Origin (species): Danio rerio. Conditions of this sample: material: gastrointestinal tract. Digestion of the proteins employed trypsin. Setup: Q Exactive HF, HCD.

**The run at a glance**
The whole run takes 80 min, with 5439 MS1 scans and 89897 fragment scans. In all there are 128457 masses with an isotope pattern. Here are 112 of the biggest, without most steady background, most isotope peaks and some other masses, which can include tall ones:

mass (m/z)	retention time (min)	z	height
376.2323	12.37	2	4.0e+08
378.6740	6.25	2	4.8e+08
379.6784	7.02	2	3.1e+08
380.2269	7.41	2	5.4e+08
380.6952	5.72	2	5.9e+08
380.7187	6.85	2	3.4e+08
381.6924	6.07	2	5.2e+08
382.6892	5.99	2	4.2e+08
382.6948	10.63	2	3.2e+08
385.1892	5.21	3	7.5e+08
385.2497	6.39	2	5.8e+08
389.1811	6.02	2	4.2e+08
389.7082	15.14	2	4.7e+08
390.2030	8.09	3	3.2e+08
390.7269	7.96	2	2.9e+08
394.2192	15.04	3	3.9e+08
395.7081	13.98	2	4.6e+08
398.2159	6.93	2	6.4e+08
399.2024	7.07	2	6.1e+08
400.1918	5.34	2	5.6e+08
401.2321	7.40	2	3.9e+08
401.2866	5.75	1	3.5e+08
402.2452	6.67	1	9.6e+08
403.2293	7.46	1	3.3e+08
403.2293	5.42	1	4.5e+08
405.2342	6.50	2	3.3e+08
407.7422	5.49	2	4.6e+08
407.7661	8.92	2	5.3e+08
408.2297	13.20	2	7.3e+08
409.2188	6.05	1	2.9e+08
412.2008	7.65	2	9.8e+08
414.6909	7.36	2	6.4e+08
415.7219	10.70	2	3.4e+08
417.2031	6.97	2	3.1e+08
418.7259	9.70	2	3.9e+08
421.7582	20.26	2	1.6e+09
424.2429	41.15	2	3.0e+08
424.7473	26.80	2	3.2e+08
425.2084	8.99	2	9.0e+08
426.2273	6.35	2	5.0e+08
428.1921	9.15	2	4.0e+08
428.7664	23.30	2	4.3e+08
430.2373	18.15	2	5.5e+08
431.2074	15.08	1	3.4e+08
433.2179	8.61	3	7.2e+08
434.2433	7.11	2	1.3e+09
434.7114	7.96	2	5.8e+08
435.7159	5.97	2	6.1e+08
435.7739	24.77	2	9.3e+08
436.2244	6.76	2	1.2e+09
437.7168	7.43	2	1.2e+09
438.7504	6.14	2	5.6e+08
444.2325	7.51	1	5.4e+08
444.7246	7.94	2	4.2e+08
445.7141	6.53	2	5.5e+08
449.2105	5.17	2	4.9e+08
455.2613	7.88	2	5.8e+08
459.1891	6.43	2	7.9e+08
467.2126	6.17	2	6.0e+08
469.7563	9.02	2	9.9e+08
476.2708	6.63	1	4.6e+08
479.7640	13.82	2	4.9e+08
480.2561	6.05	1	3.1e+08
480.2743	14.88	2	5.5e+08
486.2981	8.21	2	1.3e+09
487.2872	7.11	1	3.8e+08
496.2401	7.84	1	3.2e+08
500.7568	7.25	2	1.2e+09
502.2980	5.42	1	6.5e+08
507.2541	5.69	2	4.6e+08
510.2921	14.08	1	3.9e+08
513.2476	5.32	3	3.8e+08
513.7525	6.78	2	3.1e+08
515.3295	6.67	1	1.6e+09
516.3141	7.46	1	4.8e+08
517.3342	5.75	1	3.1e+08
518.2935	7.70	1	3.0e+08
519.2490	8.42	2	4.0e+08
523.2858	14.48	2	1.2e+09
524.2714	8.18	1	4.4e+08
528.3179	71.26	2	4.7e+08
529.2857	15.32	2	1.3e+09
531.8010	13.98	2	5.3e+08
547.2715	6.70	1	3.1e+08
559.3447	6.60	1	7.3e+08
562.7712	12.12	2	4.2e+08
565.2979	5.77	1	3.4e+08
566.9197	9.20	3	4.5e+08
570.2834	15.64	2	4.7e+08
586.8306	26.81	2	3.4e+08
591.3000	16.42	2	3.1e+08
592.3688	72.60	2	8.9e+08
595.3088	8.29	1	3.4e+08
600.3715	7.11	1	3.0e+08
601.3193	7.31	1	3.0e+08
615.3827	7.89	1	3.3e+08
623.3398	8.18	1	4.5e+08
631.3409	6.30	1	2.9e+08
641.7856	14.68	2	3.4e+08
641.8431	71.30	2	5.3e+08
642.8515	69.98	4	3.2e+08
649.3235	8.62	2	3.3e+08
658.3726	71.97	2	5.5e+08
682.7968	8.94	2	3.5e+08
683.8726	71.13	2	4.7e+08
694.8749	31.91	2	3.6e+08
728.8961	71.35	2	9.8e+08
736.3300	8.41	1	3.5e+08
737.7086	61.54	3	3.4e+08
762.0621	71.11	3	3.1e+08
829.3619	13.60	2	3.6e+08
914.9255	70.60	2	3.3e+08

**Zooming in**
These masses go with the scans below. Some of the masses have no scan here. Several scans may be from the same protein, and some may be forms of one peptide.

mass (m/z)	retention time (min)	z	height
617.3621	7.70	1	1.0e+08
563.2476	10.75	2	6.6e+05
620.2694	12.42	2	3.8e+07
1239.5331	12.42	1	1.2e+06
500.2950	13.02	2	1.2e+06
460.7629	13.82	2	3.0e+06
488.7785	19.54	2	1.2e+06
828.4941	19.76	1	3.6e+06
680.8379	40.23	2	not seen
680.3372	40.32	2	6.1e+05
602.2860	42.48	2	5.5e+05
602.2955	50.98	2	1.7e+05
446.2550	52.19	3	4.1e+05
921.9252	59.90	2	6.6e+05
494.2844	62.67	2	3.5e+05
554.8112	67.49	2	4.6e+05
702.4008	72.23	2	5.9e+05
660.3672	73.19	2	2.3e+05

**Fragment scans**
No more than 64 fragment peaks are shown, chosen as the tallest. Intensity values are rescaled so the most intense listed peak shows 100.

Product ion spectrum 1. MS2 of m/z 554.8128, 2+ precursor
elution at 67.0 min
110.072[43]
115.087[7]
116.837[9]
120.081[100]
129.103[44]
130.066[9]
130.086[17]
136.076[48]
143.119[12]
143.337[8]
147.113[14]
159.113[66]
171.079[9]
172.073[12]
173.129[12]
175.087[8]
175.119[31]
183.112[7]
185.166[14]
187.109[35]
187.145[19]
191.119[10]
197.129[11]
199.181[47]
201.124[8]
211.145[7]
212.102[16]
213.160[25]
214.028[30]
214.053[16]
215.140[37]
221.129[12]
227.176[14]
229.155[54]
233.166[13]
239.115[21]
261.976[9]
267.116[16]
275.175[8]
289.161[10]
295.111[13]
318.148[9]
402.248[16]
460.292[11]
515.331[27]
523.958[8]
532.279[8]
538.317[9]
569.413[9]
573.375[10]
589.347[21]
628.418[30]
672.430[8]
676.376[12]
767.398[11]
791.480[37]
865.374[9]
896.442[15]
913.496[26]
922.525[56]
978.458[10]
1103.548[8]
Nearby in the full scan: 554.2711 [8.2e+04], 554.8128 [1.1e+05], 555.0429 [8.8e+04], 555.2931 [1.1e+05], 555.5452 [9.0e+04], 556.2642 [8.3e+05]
Rank 1: SVMYLLINR
Estimated probability: 99%
From: Peroxisomal membrane protein PMP34 (slc25a17, A0A8M1NDU0)
Matched peaks: 175.119 y1; 289.161 y2; 402.248 y3; 515.331 y4; 628.418 y5; 791.480 y6; 922.525 y7; 187.109 b2; 318.148 b3; 159.113 a2; 136.076 imm. Y

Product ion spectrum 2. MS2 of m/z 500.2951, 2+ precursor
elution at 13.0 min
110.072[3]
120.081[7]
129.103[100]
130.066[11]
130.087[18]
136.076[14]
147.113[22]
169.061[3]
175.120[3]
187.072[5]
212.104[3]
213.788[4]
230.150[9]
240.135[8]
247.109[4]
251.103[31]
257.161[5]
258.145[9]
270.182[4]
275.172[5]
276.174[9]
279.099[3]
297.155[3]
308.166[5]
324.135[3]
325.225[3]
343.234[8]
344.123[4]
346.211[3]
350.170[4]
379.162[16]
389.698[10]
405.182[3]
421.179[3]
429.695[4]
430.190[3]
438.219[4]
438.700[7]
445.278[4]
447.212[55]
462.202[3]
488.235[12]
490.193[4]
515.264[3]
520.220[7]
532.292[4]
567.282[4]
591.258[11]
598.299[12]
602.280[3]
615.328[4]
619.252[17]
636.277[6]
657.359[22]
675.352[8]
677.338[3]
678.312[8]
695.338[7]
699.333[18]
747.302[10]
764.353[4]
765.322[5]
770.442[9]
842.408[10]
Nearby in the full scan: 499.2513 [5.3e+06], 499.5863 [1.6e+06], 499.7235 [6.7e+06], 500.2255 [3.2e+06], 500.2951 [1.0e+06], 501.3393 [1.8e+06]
Rank 1: TKIPDGLQK
Estimated probability: 99%
From: Cytochrome P450 1A (cyp1a, Q8UW07)
Matched peaks: 147.113 y1; 275.172 y2; 445.278 y4; 657.359 y6; 770.442 y7; 230.150 b2; 343.234 b3; 129.103 y1-H2O; 130.087 y1-NH3; 257.161 y2-H2O; 258.145 y2-NH3; 325.225 b3-H2O

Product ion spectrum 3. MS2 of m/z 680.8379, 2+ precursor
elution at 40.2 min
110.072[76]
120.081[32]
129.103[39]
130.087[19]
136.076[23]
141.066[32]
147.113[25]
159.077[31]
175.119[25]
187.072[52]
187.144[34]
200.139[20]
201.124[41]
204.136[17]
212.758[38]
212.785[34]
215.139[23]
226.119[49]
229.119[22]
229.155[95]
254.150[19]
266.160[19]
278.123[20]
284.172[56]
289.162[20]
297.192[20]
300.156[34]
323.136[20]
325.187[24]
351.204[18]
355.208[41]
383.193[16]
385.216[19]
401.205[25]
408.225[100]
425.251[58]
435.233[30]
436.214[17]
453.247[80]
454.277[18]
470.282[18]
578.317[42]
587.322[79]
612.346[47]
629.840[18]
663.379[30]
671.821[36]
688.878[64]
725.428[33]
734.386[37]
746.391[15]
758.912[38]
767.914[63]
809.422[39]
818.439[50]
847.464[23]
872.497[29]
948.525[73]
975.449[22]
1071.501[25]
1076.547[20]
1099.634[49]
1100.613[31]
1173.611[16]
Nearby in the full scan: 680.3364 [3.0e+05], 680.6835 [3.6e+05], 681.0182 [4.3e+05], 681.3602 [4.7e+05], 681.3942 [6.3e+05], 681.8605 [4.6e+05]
Rank 1: no reliable match

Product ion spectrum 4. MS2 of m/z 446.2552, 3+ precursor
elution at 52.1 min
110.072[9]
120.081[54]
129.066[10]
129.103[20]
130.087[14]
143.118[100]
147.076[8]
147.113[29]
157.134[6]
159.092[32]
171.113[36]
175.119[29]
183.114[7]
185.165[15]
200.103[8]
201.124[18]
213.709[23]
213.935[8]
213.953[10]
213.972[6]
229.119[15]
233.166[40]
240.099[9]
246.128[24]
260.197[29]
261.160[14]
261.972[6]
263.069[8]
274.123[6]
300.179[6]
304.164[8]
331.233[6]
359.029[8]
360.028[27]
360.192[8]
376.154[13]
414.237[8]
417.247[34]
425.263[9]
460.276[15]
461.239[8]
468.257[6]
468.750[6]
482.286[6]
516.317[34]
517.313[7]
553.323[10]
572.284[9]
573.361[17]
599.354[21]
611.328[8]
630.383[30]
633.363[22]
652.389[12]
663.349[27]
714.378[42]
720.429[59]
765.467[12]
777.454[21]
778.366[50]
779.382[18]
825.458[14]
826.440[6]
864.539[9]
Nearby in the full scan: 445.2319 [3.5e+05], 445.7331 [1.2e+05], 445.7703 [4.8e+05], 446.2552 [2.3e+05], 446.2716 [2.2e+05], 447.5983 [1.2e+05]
Rank 1: C[+57.0215]IAQVLVQLHR
Estimated probability: 90%
From: Gamma-soluble NSF attachment protein (napga, F1RC32)
Matched peaks: 175.119 y1; 425.263 y3; 553.323 y4; 652.389 y5; 765.467 y6; 864.539 y7; 274.123 b2; 572.284 b5; 246.128 a2; 110.072 imm. H

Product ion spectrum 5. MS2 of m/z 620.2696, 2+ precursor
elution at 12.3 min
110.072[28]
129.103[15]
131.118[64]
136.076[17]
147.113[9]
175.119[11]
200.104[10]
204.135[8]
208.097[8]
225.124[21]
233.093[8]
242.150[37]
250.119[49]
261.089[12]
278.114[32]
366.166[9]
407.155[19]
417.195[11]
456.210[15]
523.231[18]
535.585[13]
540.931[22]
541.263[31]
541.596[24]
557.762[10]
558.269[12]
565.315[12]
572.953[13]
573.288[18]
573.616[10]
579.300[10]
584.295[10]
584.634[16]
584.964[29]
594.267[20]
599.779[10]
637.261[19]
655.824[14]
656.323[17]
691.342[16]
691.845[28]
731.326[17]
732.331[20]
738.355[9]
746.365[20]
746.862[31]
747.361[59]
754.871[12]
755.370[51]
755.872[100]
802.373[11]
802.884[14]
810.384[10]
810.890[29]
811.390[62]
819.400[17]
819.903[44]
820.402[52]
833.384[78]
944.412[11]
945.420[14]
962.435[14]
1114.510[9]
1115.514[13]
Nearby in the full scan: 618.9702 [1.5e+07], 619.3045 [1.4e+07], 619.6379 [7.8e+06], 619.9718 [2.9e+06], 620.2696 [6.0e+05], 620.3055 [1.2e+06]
Rank 1: NYEPVC[+57.0215]GTDGK
Estimated probability: 99%
From: Serine peptidase inhibitor, Kazal type 2, tandem duplicate 2 (spink2.2, A0A0R4IFD2)
Matched peaks: 147.113 y1; 204.135 y2; 637.261 y6; 833.384 y8; 417.195 y8²⁺; 962.435 y9; 278.114 b2; 407.155 b3; 129.103 y1-H2O; 944.412 y9-H2O; 261.089 b2-NH3; 250.119 a2; 136.076 imm. Y

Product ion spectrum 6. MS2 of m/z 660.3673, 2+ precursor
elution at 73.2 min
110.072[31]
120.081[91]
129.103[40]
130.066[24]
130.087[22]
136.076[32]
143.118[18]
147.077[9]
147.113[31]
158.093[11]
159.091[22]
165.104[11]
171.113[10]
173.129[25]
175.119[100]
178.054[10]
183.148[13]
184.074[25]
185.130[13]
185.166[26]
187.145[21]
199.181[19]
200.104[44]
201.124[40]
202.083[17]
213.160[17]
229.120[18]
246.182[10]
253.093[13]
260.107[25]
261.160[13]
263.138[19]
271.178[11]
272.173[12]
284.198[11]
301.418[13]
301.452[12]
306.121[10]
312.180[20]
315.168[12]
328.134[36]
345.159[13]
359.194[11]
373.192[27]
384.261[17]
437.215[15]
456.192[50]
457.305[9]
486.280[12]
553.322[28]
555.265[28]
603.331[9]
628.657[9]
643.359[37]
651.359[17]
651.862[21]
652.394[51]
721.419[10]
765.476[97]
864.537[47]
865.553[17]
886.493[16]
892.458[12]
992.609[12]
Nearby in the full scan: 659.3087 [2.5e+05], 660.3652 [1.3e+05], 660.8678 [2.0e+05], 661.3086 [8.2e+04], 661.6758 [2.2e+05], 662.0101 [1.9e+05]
Relative to scan 4, this peptide measures about 17.02 Da lighter. The peaks in common include scan 4's y1, y4, y5, y6 and y7. Moved by the same mass: scan 4's b5 to 555.265.
Rank 1: C[+39.9949]IAQVLVQLHR
Estimated probability: 70%
From: Gamma-soluble NSF attachment protein (napga, F1RC32), if the peptide is right
Matched peaks: 175.119 y1; 312.180 y2; 553.322 y4; 652.394 y5; 765.476 y6; 864.537 y7; 992.609 y8; 328.134 b3; 456.192 b4; 555.265 b5; 158.093 y1-NH3; 651.359 precursor-H2O²⁺; 651.862 precursor-NH3²⁺; 110.072 imm. H

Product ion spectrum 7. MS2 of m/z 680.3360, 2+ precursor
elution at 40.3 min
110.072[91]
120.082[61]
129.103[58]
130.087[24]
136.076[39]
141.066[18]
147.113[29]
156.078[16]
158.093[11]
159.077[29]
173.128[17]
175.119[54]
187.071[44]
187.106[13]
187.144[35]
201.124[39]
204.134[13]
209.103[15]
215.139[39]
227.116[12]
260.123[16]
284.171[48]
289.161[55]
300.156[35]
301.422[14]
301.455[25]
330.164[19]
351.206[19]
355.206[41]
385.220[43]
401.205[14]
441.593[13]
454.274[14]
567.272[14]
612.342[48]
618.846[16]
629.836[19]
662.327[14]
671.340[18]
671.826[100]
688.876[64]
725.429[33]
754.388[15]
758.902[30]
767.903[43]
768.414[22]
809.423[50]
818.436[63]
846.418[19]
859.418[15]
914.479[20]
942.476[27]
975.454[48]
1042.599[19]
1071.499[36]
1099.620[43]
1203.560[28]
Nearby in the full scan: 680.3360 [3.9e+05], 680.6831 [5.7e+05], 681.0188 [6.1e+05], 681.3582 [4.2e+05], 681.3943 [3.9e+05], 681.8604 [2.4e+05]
Rank 1: RLDELWEENR
Estimated probability: 85%
From: E3 ubiquitin-protein ligase RNF14 (loc558876, A0A8M2BKN8)
Matched peaks: 175.119 y1; 289.161 y2; 846.418 y6; 975.454 y7; 1203.560 y9; 385.220 b3; 942.476 b7; 1071.499 b8; 158.093 y1-NH3; 914.479 a7; 671.340 precursor-H2O²⁺; 671.826 precursor-NH3²⁺

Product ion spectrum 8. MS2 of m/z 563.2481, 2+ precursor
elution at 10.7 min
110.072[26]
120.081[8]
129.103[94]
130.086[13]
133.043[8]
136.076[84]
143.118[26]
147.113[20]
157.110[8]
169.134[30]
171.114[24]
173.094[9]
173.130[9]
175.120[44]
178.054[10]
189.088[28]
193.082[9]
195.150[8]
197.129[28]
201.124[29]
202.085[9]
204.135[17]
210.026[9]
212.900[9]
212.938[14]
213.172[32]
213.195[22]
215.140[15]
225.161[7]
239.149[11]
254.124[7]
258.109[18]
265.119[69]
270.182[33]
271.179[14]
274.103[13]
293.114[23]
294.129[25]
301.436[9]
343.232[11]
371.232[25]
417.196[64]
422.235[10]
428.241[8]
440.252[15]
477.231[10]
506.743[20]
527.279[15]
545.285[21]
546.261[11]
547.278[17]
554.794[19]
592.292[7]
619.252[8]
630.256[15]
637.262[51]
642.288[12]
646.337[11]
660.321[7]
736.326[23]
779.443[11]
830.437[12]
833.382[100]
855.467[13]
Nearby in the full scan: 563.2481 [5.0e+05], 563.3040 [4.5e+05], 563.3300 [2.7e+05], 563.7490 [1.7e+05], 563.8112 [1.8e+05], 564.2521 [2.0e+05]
Compared with scan 5, this peptide measures about 114.04 Da lighter. Recurring here: that scan's y1, y2, y6, y8 and y8²⁺. Moved by the same mass: that scan's b3 to 293.114 (b2 here).
Rank 1: YEPVC[+57.0215]GTDGK
Estimated probability: 99%
From: Serine peptidase inhibitor, Kazal type 2, tandem duplicate 2 (spink2.2, A0A0R4IFD2)
Matched peaks: 147.113 y1; 204.135 y2; 477.231 y5; 637.262 y6; 736.326 y7; 833.382 y8; 417.196 y8²⁺; 293.114 b2; 129.103 y1-H2O; 130.086 y1-NH3; 619.252 y6-H2O; 265.119 a2; 274.103 internal GTD; 630.256 internal PVC[+57.0215]GTD; 133.043 imm. C(cam); 136.076 imm. Y

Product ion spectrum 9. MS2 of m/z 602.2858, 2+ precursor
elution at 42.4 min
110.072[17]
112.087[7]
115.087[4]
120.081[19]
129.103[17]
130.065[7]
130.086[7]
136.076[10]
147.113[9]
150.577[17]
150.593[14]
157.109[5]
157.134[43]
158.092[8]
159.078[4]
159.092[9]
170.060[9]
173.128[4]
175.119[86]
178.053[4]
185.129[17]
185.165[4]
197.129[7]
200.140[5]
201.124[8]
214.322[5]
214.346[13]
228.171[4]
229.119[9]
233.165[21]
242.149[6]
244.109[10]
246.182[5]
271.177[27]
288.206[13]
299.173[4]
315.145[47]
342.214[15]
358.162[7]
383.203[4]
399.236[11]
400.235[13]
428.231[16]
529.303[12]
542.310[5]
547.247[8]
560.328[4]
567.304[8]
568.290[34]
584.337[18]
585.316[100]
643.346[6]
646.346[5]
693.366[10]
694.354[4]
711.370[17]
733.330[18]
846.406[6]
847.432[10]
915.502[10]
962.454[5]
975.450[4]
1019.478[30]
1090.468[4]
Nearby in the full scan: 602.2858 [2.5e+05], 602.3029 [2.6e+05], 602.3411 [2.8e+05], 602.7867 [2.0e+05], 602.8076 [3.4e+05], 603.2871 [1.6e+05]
Compared with scan 7, this peptide measures about 156.10 Da lighter. The peaks in common include scan 7's y1, y6 and y7. Moved by the same mass: that scan's b3 to 229.119 (b2 here).
Rank 1: LDELWEENR
Estimated probability: 90%
From: E3 ubiquitin-protein ligase RNF14 (loc558876, A0A8M2BKN8)
Matched peaks: 175.119 y1; 547.247 y4; 733.330 y5; 846.406 y6; 975.450 y7; 1090.468 y8; 229.119 b2; 358.162 b3; 157.109 y1-H2O; 158.092 y1-NH3; 201.124 a2; 112.087 imm. R-NH3; 159.092 imm. W

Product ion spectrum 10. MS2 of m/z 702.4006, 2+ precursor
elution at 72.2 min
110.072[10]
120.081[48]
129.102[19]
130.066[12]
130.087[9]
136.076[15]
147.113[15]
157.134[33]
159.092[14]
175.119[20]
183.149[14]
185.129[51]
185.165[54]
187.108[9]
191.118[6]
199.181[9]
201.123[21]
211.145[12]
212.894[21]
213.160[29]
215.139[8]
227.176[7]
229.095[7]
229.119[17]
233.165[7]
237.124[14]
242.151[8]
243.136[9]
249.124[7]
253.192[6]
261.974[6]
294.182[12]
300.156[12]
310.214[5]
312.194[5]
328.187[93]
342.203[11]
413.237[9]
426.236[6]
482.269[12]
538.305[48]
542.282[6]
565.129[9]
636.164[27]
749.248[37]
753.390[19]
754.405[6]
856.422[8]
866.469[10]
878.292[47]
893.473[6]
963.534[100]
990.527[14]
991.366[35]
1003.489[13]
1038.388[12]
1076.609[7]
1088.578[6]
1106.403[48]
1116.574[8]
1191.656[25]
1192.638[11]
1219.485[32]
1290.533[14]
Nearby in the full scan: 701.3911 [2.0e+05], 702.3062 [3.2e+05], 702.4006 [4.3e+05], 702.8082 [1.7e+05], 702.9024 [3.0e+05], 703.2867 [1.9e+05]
Rank 1: LVDLPISQPFFK
Estimated probability: 99%
From: E3 ubiquitin-protein ligase (hectd1, A0A8M3AJX0)
Matched peaks: 147.113 y1; 294.182 y2; 538.305 y4; 753.390 y6; 866.469 y7; 482.269 y8²⁺; 1076.609 y9; 1191.656 y10; 213.160 b2; 328.187 b3; 963.534 b9; 129.102 y1-H2O; 130.087 y1-NH3; 185.165 a2; 426.236 internal PISQ; 120.081 imm. F

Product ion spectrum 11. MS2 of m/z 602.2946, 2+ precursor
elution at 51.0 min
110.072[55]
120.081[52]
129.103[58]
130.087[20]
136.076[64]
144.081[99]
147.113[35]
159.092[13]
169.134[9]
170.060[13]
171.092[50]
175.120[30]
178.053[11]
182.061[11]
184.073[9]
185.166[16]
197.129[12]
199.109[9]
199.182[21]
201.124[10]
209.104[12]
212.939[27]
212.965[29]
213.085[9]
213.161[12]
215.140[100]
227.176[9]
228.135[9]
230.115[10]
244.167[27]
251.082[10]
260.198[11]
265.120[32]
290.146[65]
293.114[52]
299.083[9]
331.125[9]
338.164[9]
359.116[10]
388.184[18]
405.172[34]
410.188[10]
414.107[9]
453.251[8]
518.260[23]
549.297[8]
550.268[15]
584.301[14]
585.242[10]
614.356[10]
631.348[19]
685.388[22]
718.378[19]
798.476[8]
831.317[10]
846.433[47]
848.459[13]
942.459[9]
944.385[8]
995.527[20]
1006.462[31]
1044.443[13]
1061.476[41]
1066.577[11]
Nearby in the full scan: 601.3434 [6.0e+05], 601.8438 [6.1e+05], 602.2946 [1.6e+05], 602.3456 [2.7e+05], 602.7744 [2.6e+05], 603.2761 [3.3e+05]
Rank 1: NFDHAMDLLK
Estimated probability: 70%
From: FYVE, RhoGEF and PH domain-containing protein 4a isoform X1 (fgd4a, A0AC58HTE2), if the peptide is right
Matched peaks: 147.113 y1; 260.198 y2; 942.459 y8; 585.242 b5; 831.317 b7; 944.385 b8; 129.103 y1-H2O; 130.087 y1-NH3; 110.072 imm. H; 120.081 imm. F

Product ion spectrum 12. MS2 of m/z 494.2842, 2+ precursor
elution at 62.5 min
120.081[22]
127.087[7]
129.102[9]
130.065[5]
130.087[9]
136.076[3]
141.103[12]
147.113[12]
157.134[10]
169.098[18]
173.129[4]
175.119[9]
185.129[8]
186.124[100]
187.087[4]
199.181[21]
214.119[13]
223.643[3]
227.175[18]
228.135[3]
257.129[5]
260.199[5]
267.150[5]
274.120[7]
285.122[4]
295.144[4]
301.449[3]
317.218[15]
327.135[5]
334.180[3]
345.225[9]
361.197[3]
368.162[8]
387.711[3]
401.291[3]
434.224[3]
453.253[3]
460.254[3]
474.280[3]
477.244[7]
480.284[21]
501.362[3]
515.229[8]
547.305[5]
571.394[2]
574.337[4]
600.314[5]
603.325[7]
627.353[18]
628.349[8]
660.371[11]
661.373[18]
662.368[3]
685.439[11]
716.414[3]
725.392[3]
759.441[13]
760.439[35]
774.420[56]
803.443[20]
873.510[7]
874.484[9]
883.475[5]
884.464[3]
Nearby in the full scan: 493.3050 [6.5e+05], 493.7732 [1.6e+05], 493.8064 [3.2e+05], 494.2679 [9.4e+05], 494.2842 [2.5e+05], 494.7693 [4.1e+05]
Rank 1: LASLELWR
Estimated probability: 90%
From: Trafficking protein particle complex subunit 12 (trappc12, F1RE04)
Matched peaks: 175.119 y1; 361.197 y2; 474.280 y3; 603.325 y4; 716.414 y5; 803.443 y6; 874.484 y7; 185.129 b2; 157.134 a2

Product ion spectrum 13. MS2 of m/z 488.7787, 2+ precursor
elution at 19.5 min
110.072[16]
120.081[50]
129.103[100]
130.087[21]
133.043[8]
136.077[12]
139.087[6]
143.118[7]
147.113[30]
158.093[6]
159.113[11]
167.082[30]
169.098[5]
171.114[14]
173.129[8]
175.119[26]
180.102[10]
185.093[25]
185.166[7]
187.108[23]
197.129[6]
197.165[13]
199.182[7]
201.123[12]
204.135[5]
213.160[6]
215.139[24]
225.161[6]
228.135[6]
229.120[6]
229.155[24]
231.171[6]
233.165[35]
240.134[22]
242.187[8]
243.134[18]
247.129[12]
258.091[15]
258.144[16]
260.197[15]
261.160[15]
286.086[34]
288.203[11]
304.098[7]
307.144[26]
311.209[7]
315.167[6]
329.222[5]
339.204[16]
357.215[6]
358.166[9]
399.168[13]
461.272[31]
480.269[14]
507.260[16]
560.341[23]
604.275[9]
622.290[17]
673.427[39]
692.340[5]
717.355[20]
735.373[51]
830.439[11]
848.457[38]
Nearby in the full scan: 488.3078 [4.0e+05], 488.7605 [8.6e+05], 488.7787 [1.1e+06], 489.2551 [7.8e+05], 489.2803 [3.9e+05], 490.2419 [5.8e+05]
Rank 1: KLLDSLC[+57.0215]K
Estimated probability: 99%
From: Transmembrane protein 135 (tmem135, A4QN71)
Matched peaks: 147.113 y1; 307.144 y2; 507.260 y4; 622.290 y5; 735.373 y6; 848.457 y7; 242.187 b2; 830.439 b7; 129.103 y1-H2O; 130.087 y1-NH3; 604.275 y5-H2O; 717.355 y6-H2O; 225.161 b2-NH3; 480.269 precursor-NH3²⁺; 133.043 imm. C(cam)

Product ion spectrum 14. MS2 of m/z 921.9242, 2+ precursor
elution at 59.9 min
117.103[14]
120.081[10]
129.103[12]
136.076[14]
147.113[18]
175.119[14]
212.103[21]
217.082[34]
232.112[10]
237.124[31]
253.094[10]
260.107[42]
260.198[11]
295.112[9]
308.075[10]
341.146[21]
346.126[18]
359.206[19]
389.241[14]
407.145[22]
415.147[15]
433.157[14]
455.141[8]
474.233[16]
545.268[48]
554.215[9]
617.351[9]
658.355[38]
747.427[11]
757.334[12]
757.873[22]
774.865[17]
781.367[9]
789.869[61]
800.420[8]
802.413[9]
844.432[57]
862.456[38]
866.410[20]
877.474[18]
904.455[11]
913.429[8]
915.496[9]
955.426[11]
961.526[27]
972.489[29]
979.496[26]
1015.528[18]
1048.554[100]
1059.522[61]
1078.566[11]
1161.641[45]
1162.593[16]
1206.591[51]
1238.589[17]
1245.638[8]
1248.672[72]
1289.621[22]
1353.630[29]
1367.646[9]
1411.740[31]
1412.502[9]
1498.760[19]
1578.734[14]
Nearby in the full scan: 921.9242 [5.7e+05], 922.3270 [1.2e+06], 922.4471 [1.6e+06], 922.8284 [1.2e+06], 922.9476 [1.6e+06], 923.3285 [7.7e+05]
Rank 1: TYPNEC[+57.0215]VLC[+57.0215]M[+15.9949]GILEK
Estimated probability: 98%
From: Serine peptidase inhibitor, Kazal type 2, tandem duplicate 2 (spink2.2, A0A0R4IFD2)
Matched peaks: 147.113 y1; 389.241 y3; 866.410 y7; 979.496 y8; 1078.566 y9; 1238.589 y10; 1367.646 y11; 1578.734 y13; 789.869 y13²⁺; 129.103 y1-H2O; 802.413 y7-CH4SO; 915.496 y8-CH4SO; 757.873 y13-CH4SO²⁺; 781.367 y13-NH3²⁺; 237.124 a2; 136.076 imm. Y

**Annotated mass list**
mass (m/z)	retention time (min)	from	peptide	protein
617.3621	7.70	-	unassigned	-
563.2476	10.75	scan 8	YEPVC[+57.0215]GTDGK	spink2.2
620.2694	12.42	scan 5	NYEPVC[+57.0215]GTDGK	spink2.2
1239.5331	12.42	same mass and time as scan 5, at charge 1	NYEPVC[+57.0215]GTDGK	spink2.2
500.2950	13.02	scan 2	TKIPDGLQK	cyp1a
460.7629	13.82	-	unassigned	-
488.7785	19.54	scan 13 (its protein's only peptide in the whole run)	KLLDSLC[+57.0215]K	tmem135 (rests on one peptide)
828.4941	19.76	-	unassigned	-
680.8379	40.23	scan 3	unassigned	-
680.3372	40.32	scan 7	RLDELWEENR	E3 ubiquitin-protein ligase RNF14 (A0A8M2BKN8)
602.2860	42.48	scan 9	LDELWEENR	E3 ubiquitin-protein ligase RNF14 (A0A8M2BKN8)
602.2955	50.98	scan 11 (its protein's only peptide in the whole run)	NFDHAMDLLK (uncertain)	fgd4a, if the peptide is right (rests on one peptide)
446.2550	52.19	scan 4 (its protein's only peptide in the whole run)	C[+57.0215]IAQVLVQLHR	napga (rests on one peptide)
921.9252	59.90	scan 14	TYPNEC[+57.0215]VLC[+57.0215]M[+15.9949]GILEK	spink2.2
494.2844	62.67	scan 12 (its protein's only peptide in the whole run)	LASLELWR	trappc12 (rests on one peptide)
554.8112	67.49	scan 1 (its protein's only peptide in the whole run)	SVMYLLINR	slc25a17 (rests on one peptide)
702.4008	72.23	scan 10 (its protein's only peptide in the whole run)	LVDLPISQPFFK	hectd1 (rests on one peptide)
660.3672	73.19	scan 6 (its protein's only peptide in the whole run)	C[+39.9949]IAQVLVQLHR (uncertain)	napga, if the peptide is right (rests on one peptide)

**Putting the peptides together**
- Scans 5, 8 and 14: 3 peptides of Serine peptidase inhibitor, Kazal type 2, tandem duplicate 2 (spink2.2, A0A0R4IFD2). These scans cover residues 38-63 of its 75 residues.
- Scans 7 and 9: 2 peptides of E3 ubiquitin-protein ligase RNF14 (loc558876, A0A8M2BKN8). These scans cover residues 146-155 of its 481 residues.